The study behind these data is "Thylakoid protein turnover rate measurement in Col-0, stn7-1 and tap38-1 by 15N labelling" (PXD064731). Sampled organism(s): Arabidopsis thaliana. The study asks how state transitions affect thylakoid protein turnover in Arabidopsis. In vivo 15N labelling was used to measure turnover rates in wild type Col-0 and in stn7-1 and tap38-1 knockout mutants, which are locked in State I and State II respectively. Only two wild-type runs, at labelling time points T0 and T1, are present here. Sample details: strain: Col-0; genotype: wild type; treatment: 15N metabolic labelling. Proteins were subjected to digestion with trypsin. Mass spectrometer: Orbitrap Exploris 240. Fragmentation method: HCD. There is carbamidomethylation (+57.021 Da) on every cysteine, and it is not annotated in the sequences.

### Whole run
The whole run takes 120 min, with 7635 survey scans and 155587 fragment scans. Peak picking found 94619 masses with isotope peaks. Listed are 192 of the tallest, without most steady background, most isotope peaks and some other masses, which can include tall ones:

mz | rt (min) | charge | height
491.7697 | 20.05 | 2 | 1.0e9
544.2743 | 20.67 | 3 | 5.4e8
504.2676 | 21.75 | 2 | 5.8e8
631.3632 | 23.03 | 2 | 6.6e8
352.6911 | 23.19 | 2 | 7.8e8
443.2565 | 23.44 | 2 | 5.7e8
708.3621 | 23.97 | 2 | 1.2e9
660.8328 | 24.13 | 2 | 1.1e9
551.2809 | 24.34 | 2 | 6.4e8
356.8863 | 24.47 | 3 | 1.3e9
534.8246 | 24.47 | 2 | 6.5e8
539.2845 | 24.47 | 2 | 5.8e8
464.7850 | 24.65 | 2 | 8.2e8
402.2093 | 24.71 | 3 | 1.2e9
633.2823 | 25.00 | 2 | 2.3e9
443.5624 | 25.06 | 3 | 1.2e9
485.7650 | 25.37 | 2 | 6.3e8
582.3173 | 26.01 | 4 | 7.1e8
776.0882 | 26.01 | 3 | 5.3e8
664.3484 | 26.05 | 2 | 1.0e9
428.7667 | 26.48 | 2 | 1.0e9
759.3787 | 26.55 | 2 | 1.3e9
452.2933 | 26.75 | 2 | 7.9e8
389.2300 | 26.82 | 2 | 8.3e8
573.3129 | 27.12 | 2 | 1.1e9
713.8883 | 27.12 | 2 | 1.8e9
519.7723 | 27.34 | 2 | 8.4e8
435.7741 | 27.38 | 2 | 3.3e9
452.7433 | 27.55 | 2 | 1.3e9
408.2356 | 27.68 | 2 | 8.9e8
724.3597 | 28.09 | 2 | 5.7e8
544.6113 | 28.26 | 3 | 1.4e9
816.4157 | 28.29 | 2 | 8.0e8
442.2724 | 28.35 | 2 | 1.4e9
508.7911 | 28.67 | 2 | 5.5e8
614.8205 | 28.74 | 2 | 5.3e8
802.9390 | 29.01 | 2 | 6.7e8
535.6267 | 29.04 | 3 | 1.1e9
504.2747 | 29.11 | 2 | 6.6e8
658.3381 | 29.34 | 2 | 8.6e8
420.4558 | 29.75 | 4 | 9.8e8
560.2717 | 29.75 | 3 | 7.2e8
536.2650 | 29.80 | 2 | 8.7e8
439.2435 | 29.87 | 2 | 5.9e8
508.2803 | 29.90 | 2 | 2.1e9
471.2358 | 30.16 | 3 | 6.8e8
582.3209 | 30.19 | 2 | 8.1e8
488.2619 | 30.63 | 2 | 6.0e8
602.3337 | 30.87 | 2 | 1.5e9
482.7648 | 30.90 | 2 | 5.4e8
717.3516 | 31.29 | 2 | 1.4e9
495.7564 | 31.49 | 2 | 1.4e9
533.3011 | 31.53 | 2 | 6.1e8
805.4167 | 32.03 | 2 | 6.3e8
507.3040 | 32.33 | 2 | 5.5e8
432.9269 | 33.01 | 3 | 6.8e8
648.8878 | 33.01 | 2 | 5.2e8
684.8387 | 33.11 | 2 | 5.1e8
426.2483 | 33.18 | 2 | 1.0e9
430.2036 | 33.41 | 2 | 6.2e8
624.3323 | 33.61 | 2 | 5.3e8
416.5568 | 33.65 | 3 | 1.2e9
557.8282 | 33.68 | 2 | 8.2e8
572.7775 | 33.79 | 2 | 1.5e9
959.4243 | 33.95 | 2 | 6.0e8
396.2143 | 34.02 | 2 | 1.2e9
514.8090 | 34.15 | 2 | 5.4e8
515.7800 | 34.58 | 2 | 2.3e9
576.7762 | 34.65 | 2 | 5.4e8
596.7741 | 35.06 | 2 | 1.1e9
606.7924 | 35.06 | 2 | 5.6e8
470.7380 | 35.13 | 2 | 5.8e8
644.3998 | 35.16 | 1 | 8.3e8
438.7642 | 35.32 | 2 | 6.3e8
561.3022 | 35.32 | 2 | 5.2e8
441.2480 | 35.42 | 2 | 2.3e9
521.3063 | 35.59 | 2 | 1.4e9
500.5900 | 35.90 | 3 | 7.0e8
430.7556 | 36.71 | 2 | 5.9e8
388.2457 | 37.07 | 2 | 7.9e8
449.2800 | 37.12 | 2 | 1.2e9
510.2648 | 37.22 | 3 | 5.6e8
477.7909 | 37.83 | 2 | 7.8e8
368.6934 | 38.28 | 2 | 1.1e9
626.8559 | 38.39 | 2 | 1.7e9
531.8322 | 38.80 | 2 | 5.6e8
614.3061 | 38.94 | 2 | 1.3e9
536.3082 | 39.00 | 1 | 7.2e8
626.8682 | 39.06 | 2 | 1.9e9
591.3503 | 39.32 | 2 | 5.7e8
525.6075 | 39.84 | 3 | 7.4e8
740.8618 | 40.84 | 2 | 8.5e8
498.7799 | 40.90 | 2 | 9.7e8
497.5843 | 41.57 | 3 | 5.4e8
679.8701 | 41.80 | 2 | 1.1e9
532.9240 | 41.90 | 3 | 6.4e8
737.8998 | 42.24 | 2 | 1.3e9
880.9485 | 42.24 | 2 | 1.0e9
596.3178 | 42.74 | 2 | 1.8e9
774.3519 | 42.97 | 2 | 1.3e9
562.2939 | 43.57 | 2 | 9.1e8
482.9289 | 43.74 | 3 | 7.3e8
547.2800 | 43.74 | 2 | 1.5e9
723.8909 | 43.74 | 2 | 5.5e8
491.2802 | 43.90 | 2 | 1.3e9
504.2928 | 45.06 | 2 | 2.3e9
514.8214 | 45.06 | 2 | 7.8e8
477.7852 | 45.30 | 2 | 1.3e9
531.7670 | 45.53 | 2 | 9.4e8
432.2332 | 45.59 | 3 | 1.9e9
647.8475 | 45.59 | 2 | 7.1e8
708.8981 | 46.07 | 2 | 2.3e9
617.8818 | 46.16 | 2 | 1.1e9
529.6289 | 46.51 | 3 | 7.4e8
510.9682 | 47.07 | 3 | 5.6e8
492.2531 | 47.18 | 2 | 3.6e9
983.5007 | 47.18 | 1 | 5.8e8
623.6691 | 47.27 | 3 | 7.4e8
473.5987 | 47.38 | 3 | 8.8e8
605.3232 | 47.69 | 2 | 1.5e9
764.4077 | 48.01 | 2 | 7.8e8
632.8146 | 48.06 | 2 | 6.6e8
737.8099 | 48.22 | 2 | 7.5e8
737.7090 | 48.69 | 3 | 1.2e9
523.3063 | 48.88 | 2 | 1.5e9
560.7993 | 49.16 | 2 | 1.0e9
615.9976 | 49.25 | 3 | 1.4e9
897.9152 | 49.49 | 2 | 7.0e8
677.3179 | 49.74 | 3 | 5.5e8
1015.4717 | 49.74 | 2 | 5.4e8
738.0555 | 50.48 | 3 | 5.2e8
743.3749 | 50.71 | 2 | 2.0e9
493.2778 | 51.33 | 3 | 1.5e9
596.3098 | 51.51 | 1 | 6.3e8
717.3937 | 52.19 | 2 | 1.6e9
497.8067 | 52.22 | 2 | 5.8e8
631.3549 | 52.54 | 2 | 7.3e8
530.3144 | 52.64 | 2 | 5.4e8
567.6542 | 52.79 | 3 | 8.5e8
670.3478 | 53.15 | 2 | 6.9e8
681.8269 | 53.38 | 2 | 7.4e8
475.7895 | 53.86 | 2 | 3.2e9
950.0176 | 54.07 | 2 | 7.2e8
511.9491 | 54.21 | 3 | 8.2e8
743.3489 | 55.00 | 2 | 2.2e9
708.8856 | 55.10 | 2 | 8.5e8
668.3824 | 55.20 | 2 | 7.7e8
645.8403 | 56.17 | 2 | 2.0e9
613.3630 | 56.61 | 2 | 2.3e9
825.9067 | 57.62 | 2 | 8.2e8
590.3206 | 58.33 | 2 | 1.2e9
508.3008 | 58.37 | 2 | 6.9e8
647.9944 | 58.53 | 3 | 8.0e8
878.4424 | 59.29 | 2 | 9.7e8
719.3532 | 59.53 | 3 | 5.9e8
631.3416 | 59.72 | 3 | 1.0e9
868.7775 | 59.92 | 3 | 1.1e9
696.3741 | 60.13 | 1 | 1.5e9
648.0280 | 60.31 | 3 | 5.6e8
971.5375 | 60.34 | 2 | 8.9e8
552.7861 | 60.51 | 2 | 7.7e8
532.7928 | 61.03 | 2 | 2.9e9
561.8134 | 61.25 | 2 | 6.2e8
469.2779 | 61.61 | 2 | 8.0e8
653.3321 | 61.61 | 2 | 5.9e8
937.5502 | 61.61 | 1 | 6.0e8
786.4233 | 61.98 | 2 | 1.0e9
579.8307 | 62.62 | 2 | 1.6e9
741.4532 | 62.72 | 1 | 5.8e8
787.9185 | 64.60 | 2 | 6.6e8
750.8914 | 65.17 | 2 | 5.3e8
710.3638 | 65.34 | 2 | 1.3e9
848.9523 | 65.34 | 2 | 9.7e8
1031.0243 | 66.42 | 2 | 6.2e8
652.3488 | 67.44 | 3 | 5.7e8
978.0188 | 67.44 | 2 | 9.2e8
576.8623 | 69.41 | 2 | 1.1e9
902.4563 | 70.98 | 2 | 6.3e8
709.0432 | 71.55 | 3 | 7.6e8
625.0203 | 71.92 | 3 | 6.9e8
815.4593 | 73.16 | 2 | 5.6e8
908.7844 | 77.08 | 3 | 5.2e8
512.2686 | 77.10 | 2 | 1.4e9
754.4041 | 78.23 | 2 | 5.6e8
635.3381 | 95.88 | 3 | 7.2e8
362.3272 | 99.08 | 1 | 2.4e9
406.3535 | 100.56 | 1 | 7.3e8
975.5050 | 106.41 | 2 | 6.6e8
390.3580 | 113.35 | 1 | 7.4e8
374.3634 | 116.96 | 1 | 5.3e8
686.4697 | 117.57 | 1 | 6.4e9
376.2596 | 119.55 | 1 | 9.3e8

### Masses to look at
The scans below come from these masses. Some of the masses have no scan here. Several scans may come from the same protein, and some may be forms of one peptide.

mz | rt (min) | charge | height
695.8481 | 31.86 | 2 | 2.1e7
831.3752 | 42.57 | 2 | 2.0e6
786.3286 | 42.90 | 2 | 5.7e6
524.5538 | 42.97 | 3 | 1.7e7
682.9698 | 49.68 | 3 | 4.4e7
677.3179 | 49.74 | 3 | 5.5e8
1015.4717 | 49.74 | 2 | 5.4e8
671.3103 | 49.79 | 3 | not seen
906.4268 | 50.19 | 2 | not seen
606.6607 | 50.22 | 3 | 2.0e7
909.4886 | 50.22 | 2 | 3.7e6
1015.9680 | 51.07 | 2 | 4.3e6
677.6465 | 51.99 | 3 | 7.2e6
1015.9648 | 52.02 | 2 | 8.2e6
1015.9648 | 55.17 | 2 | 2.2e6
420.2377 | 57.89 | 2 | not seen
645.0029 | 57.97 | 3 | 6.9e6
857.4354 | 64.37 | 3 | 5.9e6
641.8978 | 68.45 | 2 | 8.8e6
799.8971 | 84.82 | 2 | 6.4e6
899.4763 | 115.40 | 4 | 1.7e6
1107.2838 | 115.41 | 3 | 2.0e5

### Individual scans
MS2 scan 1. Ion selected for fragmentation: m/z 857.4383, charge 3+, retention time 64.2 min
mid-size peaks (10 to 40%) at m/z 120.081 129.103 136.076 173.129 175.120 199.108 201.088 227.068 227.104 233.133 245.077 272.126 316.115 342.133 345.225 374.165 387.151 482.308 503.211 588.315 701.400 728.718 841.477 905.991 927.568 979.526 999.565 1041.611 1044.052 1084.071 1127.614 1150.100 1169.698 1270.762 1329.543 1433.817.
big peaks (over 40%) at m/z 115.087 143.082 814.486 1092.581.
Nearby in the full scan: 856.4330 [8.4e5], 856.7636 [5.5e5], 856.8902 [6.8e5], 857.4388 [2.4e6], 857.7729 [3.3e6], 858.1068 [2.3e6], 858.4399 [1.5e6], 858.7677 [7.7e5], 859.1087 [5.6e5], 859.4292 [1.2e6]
Interpretation: AAEDPEFETFYTKNILLNEGIR
Confidence: 0.99
Ions assigned: a2 = 115.087; imm F = 120.081; imm Y = 136.076; b2 = 143.082; y1 = 175.120; internal PE-CO = 199.108; internal AE = 201.088; internal ED-H2O = 227.068; internal PE = 227.104; internal ED = 245.077; b3 = 272.126; internal AED = 316.115; internal EDP = 342.133; y3 = 345.225; b4 = 387.151; y5 = 588.315; y6 = 701.400; y7 = 814.486; y14++ = 841.477; y15++ = 905.991; y8 = 927.568; y16++ = 979.526; y9 = 1041.611; y17++ = 1044.052; y18-NH3++ = 1084.071; y18++ = 1092.581; y19++ = 1150.100; y10 = 1169.698; y11 = 1270.762; y12 = 1433.817

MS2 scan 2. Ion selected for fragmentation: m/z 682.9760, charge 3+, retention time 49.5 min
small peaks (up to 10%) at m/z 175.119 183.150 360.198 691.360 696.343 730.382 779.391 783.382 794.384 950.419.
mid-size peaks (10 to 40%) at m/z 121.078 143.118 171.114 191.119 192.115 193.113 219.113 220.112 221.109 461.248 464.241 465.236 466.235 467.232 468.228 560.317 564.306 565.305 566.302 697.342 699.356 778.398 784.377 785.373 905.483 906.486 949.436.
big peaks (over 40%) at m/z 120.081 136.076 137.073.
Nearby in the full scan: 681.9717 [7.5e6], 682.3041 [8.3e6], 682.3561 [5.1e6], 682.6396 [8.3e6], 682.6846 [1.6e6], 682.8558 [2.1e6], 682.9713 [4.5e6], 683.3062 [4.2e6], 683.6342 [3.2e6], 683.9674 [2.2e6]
Interpretation: AFN(deam)PTQAEETYSM(ox)VTANR
Confidence: 0.40
Next best: AFNPTQ(deam)AEETYSM(ox)VTANR (confidence 0.25); AFNPTQAEETYSM(ox)VTANR at M+1 (confidence 0.10); AFNP(ox)TQ(deam)AEETYSMVTANR (confidence 0.10); other (confidence 0.15)
Ions assigned (first sequence): imm F = 120.081; imm Y = 136.076; y1 = 175.119; a2 = 191.119; b2 = 219.113; y3 = 360.198; y4 = 461.248; y5 = 560.317; y7-CH4SO = 730.382; y7 = 794.384

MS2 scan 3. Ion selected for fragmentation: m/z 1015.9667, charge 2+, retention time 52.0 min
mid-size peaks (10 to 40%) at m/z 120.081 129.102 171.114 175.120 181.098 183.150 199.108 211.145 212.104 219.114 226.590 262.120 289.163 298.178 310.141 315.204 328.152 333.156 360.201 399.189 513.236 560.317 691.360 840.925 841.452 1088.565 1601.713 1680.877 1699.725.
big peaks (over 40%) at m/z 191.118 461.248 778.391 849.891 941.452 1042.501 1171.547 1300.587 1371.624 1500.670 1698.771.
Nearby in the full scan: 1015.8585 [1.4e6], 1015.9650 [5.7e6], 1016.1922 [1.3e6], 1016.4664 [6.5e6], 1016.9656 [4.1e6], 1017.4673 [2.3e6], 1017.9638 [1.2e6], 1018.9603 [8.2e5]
Interpretation: AFNPTQ(deam)AEETYSMVTANR
Confidence: 0.99
Ions assigned: imm F = 120.081; internal PT-CO = 171.114; y1 = 175.120; internal PT-H2O = 181.098; a2 = 191.118; internal PT = 199.108; internal NP = 212.104; b2 = 219.114; internal FN = 262.120; y2 = 289.163; internal PTQ(deam)-H2O = 310.141; internal PTQ(deam) = 328.152; b3 = 333.156; y3 = 360.201; internal PTQ(deam)A = 399.189; y4 = 461.248; y5 = 560.317; y6 = 691.360; y7 = 778.391; y15++ = 849.891; y8 = 941.452; y9 = 1042.501; y10 = 1171.547; y11 = 1300.587; y12 = 1371.624; y13 = 1500.670; y14 = 1601.713; y15 = 1698.771

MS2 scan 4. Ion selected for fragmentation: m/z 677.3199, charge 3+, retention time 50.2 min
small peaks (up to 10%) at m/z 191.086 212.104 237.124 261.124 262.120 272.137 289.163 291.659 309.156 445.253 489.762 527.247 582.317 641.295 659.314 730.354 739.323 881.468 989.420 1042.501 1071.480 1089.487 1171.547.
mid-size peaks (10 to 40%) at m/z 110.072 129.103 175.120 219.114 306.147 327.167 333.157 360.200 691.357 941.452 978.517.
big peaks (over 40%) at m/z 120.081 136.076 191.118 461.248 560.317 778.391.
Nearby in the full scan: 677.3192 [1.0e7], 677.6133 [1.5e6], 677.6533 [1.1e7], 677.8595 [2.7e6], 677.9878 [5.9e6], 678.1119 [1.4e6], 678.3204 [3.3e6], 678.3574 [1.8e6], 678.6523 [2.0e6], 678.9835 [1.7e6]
Relative to scan 3, this peptide measures about 0.98 Da lighter. Shared peaks include that scan's y3, y4, y5, y6, y7, y8, y9 and y10.
Interpretation: AFNPTQAEETYSMVTANR
Confidence: 0.99
Ions assigned: imm F = 120.081; imm Y = 136.076; y1 = 175.120; a2 = 191.118; internal NP = 212.104; b2 = 219.114; internal FN = 262.120; y2-NH3 = 272.137; y2 = 289.163; internal PTQ-H2O = 309.156; internal PTQ = 327.167; b3 = 333.157; y3 = 360.200; y4 = 461.248; internal PTQAE = 527.247; y5 = 560.317; b6 = 659.314; y6 = 691.357; b7 = 730.354; y7 = 778.391; y8 = 941.452; y9 = 1042.501; b10-H2O = 1071.480; b10 = 1089.487; y10 = 1171.547

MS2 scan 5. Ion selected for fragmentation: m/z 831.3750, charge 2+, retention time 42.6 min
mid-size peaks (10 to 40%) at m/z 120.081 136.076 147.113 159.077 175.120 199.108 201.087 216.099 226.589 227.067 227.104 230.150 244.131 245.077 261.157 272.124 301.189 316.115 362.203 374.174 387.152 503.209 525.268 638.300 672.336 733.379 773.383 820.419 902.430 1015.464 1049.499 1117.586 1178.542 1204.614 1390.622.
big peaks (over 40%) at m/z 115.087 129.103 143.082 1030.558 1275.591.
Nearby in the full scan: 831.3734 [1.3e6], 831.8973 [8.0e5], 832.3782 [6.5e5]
Relative to scan 1, this peptide measures about 908.56 Da lighter. Shared peaks include that scan's b2, b3 and b4. Shifted by that mass, divided by the ion's charge: that scan's y11 to 362.203 (y3 here), y12 to 525.268 (y4 here), y18++ to 638.300 (y10++ here).
Interpretation: AAEDPEFETFYTKN
Confidence: 0.99
Ions assigned: a2 = 115.087; imm F = 120.081; imm Y = 136.076; b2 = 143.082; internal PE-CO = 199.108; internal AE = 201.087; internal ED-H2O = 227.067; internal PE = 227.104; internal TK = 230.150; a3 = 244.131; internal ED = 245.077; y2 = 261.157; b3 = 272.124; internal AED = 316.115; y3 = 362.203; internal PEF = 374.174; b4 = 387.152; y4 = 525.268; y10++ = 638.300; y5 = 672.336; y6 = 773.383; y7 = 902.430; y8 = 1049.499; y9 = 1178.542; y10 = 1275.591; y11 = 1390.622

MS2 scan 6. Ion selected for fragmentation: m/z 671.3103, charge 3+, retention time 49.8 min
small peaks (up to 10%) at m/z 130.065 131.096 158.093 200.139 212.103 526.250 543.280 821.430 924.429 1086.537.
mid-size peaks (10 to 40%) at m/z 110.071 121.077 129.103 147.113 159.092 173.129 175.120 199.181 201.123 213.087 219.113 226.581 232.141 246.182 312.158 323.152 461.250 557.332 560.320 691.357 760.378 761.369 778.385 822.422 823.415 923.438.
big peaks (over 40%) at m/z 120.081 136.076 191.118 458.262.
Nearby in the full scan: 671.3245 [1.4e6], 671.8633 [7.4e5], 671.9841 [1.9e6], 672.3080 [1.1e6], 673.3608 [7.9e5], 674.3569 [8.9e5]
Interpretation: AFNPTQAEETYS(-h2o)MVTANR
Confidence: 0.15
Next best: AFNPT(-h2o)QAEETYSMVTANR (confidence 0.05); AFNPTQAEET(-h2o)YSMVTANR (confidence 0.05); other (confidence 0.75)
Ions assigned (first sequence): imm F = 120.081; imm Y = 136.076; y1-NH3 = 158.093; internal VT-CO = 173.129; y1 = 175.120; a2 = 191.118; internal VT = 201.123; internal NP = 212.103; b2 = 219.113; y4 = 461.250; y5 = 560.320; y6 = 691.357; y7 = 760.378; y8 = 923.438

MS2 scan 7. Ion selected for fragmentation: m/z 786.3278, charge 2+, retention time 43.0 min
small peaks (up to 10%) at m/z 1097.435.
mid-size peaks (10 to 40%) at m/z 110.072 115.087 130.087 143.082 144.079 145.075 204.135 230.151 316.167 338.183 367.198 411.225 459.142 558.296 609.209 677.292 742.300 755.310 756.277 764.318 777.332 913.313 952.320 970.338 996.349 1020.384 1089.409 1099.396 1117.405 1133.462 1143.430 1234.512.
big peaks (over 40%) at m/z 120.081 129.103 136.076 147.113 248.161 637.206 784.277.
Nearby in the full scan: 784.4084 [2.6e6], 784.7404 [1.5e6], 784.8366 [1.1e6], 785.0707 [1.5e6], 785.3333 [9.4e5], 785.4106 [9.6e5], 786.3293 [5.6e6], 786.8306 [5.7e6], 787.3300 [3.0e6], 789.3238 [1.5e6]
Interpretation: AAEDPEFETFYTK with an aluminium ion in place of three protons (+23.958 Da) (unlocalised)
Confidence: 0.90
Ions assigned: a2 = 115.087; imm F = 120.081; y1-H2O = 129.103; y1-NH3 = 130.087; imm Y = 136.076; b2 = 143.082; y1 = 147.113; y2-H2O = 230.151; y2 = 248.161; y3 = 411.225; y4 = 558.296; a6 = 609.209; b6 = 637.206; y12-NH3++ = 742.300; a7 = 756.277; parent-H2O++ = 777.332; b7 = 784.277; b8 = 913.313; b9-H2O = 996.349; b10-H2O = 1143.430

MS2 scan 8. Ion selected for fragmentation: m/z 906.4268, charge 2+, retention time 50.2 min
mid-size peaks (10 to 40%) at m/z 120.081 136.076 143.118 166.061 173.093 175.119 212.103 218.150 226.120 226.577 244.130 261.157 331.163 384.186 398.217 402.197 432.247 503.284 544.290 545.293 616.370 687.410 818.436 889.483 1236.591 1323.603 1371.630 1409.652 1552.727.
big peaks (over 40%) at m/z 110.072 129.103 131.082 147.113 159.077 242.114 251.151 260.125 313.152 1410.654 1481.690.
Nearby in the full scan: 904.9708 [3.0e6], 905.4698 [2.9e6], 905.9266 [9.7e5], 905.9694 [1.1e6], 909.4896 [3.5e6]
Interpretation: NPTQAEETYSMVTANR
Confidence: 0.20
Next best: KSDLFCQDQDNVTNK (confidence 0.20); other (confidence 0.60)
Ions assigned (first sequence): imm Y = 136.076; y1 = 175.119; b2 = 212.103; b3 = 313.152; y12 = 1371.630; y13-H2O = 1481.690

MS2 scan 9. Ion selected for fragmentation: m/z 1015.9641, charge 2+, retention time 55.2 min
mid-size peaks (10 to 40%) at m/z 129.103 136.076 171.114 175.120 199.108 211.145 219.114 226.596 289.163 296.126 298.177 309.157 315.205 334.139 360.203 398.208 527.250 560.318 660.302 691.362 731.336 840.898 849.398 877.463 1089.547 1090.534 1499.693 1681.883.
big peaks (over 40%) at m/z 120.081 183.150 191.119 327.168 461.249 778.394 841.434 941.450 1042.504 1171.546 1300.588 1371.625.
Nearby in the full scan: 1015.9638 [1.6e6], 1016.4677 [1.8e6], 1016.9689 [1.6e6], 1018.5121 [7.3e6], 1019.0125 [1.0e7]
Same precursor as scan 3, but 3 min later. A modification may sit on another residue here, which would move the fragments between the two sites. Shared peaks include scan 3's y5, y6, y7, y8, y9, y10, y11 and y12.
Interpretation: AFN(deam)PTQAEETYSMVTANR
Confidence: 0.99
Ions assigned: imm F = 120.081; imm Y = 136.076; internal PT-CO = 171.114; y1 = 175.120; a2 = 191.119; internal PT = 199.108; b2 = 219.114; y2 = 289.163; internal PTQ-H2O = 309.157; internal PTQ = 327.168; b3 = 334.139; y3 = 360.203; internal PTQA = 398.208; y4 = 461.249; internal PTQAE = 527.250; y5 = 560.318; b6 = 660.302; y6 = 691.362; b7 = 731.336; y7 = 778.394; y15++ = 849.398; y8 = 941.450; y9 = 1042.504; y10 = 1171.546; y11 = 1300.588; y12 = 1371.625; y13 = 1499.693

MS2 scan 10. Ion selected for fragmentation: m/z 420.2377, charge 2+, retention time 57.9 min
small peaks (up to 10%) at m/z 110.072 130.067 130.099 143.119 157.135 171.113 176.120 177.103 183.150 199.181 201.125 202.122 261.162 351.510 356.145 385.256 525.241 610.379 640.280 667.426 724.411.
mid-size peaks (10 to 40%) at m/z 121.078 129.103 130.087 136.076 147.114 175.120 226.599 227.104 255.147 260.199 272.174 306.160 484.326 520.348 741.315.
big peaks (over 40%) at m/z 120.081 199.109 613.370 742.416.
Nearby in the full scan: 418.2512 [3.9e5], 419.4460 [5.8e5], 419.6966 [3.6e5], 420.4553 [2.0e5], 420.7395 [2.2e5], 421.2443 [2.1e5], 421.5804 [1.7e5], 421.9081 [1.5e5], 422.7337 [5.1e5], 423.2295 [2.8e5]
Interpretation: PEEVLPR
Confidence: 0.99
Ions assigned: y1 = 175.120; a2 = 199.109; b2 = 227.104; y2-NH3 = 255.147; y2 = 272.174; b3 = 356.145; y3 = 385.256; y4 = 484.326; y5 = 613.370; y6-H2O = 724.411; y6 = 742.416

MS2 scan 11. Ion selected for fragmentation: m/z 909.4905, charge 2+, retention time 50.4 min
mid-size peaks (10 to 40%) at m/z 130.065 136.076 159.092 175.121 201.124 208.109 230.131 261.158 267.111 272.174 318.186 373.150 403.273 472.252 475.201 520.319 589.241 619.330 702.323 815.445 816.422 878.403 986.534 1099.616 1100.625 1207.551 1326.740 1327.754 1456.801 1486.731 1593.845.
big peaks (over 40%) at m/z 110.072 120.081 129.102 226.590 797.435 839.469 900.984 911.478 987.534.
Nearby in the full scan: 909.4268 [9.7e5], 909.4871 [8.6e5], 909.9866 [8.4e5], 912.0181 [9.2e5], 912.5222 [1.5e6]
Interpretation: QPHENLIFPEEVLPR
Confidence: 0.90
Ions assigned: imm H = 110.072; imm F = 120.081; y1 = 175.121; b2-H2O = 208.109; y2 = 272.174; b4-NH3 = 475.201; b5-NH3 = 589.241; b6-NH3 = 702.323; y7 = 839.469; parent-NH3++ = 900.984; y8 = 986.534; y8 isotope = 987.534; y9 = 1099.616; y11 = 1326.740; y11 isotope = 1327.754

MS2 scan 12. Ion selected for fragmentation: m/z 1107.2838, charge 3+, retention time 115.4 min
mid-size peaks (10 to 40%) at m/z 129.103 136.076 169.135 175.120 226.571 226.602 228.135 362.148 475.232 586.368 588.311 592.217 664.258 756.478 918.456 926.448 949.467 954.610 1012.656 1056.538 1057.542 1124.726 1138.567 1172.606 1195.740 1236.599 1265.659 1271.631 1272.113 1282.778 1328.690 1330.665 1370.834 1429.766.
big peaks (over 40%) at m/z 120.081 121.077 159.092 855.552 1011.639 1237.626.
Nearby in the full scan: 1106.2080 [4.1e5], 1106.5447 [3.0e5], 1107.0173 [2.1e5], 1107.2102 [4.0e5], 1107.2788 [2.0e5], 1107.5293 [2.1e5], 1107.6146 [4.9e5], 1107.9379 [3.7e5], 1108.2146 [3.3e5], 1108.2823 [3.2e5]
Interpretation: WLHFFM(ox)LFVPVTGLWM(ox)SALGVVGLALNLR
Confidence: 0.90
Ions assigned: imm F = 120.081; imm W = 159.092; y1 = 175.120; internal LN = 228.135; y5 = 586.368; y7 = 756.478; y8 = 855.552; y9 = 954.610; y10 = 1011.639; y11 = 1124.726; b8 = 1138.567; y12 = 1195.740; b9 = 1237.626; y13 = 1282.778

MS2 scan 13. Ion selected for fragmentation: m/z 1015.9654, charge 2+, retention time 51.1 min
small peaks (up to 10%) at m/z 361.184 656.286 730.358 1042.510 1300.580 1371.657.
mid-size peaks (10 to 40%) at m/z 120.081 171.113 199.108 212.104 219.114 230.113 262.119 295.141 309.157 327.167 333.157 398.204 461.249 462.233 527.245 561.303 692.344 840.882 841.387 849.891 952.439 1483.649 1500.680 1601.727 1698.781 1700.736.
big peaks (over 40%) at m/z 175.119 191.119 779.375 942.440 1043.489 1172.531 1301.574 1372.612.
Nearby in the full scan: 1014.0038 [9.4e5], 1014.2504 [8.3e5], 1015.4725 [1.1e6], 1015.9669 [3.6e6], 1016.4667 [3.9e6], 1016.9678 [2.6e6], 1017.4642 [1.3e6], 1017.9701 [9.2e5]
The same precursor as scan 3. A modification may sit on another residue here, which would move the fragments between the two sites. Shared peaks include scan 3's b2, b3, y1, y13, y14, y15 and y15++.
Interpretation: AFNPTQAEETYSMVTAN(deam)R
Confidence: 0.98
Ions assigned: imm F = 120.081; internal PT-CO = 171.113; y1 = 175.119; a2 = 191.119; internal PT = 199.108; internal NP = 212.104; b2 = 219.114; internal TQ = 230.113; internal FN = 262.119; internal PTQ-H2O = 309.157; internal PTQ = 327.167; b3 = 333.157; y3 = 361.184; internal PTQA = 398.204; y4 = 462.233; internal PTQAE = 527.245; y5 = 561.303; y6 = 692.344; b7 = 730.358; y7 = 779.375; y15-H2O++ = 840.882; b8-H2O = 841.387; y15++ = 849.891; y8 = 942.440; y9 = 1043.489; y10 = 1172.531; y11 = 1301.574; y12 = 1372.612; y13-NH3 = 1483.649; y13 = 1500.680; y14 = 1601.727; y15 = 1698.781

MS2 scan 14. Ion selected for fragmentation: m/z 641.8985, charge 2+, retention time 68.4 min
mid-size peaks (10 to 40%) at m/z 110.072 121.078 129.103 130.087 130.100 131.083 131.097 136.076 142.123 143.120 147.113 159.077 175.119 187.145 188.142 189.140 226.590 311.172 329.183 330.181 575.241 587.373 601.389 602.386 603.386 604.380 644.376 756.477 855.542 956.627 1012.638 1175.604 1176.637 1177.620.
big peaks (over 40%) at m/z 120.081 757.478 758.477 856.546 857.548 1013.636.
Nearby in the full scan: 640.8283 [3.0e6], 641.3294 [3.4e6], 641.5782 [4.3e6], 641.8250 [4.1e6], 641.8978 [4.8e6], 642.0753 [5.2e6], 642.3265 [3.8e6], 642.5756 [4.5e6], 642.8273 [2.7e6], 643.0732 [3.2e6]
Relative to scan 12, this peptide measures about 2037.05 Da lighter. The peaks in common include that scan's y1, y7 and y8.
Interpretation: SALGVVGLALNLR
Confidence: 0.80
Next best: other (confidence 0.20)
Ions assigned: a2 = 131.083; b2 = 159.077; y1 = 175.119; b4-H2O = 311.172; b4 = 329.183; y7 = 756.477; y8 = 855.542

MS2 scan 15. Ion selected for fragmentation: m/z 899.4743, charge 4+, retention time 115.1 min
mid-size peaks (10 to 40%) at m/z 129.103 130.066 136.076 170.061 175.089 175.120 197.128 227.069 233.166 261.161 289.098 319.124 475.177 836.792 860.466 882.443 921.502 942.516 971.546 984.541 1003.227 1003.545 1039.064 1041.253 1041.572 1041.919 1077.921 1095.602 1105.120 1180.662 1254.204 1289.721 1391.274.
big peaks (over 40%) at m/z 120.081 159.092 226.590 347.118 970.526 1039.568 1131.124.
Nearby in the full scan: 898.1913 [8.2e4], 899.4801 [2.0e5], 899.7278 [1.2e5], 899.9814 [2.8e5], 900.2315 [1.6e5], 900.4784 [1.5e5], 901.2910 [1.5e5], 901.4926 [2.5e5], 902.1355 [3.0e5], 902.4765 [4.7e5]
Interpretation: WCQLGGLW(ox)AFVALHGAFALIGFMLRQFELAR
Confidence: 0.35
Next best: other (confidence 0.65)
Ions assigned: imm F = 120.081; imm W = 159.092; y1 = 175.120; internal CQ = 289.098; a2 = 319.124; b2 = 347.118; b3 = 475.177; y17++ = 970.526; y27+++ = 1003.227; y18++ = 1039.064; y18++ isotope = 1039.568; y19++ = 1095.602; y20++ = 1131.124; y21++ = 1180.662; y22++ = 1254.204; y23++ = 1289.721

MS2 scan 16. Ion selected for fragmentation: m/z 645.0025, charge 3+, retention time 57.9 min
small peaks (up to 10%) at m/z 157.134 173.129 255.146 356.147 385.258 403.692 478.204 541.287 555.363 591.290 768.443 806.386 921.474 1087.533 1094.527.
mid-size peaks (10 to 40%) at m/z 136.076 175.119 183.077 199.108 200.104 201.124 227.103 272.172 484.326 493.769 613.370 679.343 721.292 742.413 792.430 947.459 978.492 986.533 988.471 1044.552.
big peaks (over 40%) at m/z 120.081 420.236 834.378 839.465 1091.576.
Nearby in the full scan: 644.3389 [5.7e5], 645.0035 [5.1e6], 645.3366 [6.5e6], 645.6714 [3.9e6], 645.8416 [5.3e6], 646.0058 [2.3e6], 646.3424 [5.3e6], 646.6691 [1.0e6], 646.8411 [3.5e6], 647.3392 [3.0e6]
Relative to scan 11, this peptide measures about 115.02 Da heavier. Shared peaks include scan 11's y1, y2, y7 and y8.
Interpretation: DQPHENLIFPEEVLPR
Confidence: 0.99
Ions assigned: imm F = 120.081; y1 = 175.119; internal PE-CO = 199.108; internal PE = 227.103; y2-NH3 = 255.146; y2 = 272.172; internal PEE = 356.147; y3 = 385.258; y7++ = 420.236; b4 = 478.204; y4 = 484.326; y8++ = 493.769; internal PHENL = 591.290; y5 = 613.370; b6 = 721.292; y6 = 742.413; a7 = 806.386; b7 = 834.378; y7 = 839.465; b8 = 947.459; y8 = 986.533; b9 = 1094.527

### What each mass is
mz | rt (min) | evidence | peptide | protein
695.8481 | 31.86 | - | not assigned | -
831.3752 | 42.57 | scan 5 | AAEDPEFETFYTKN | psbD
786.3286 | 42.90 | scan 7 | AAEDPEFETFYTK with an aluminium ion in place of three protons (+23.958 Da); the site is not settled | psbD
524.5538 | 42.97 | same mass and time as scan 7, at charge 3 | AAEDPEFETFYTK + an aluminium ion in place of three protons (+23.958 Da) (site open) | psbD
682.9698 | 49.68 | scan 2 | AFN(deam)PTQAEETYSM(ox)VTANR (modification uncertain) | psbD
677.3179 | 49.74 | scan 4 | AFNPTQAEETYSMVTANR | psbD
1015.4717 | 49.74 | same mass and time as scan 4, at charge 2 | AFNPTQAEETYSMVTANR | psbD
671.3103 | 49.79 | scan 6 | AFNPTQAEETYS(-h2o)MVTANR (only a guess) | psbD, if the peptide is right
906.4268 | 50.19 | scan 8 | NPTQAEETYSMVTANR (only a guess) | psbD, if the peptide is right
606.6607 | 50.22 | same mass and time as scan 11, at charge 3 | QPHENLIFPEEVLPR | psbD
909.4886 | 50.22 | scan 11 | QPHENLIFPEEVLPR | psbD
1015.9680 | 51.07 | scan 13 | AFNPTQAEETYSMVTAN(deam)R | psbD
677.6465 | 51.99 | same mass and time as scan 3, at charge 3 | AFNPTQ(deam)AEETYSMVTANR | psbD
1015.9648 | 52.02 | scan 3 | AFNPTQ(deam)AEETYSMVTANR | psbD
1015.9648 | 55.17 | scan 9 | AFN(deam)PTQAEETYSMVTANR | psbD
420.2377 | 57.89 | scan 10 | PEEVLPR | psbD
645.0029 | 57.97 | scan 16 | DQPHENLIFPEEVLPR | psbD
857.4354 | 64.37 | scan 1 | AAEDPEFETFYTKNILLNEGIR | psbD
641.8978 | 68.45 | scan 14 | SALGVVGLALNLR (uncertain) | psbD, if the peptide is right
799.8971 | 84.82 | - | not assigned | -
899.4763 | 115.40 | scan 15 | WCQLGGLW(ox)AFVALHGAFALIGFMLRQFELAR (only a guess) | psbD, if the peptide is right
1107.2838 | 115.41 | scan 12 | WLHFFM(ox)LFVPVTGLWM(ox)SALGVVGLALNLR | psbD

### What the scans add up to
- Scans 1, 2, 3, 4, 5, 7, 9, 10, 11, 12, 13 and 16: 8 peptides of Photosystem II D2 protein (psbD, P56761). These scans cover residues 235-252, 267-295, 306-327 and 334-349 of its 353 residues. Scans 6, 8, 14 and 15 may belong here too.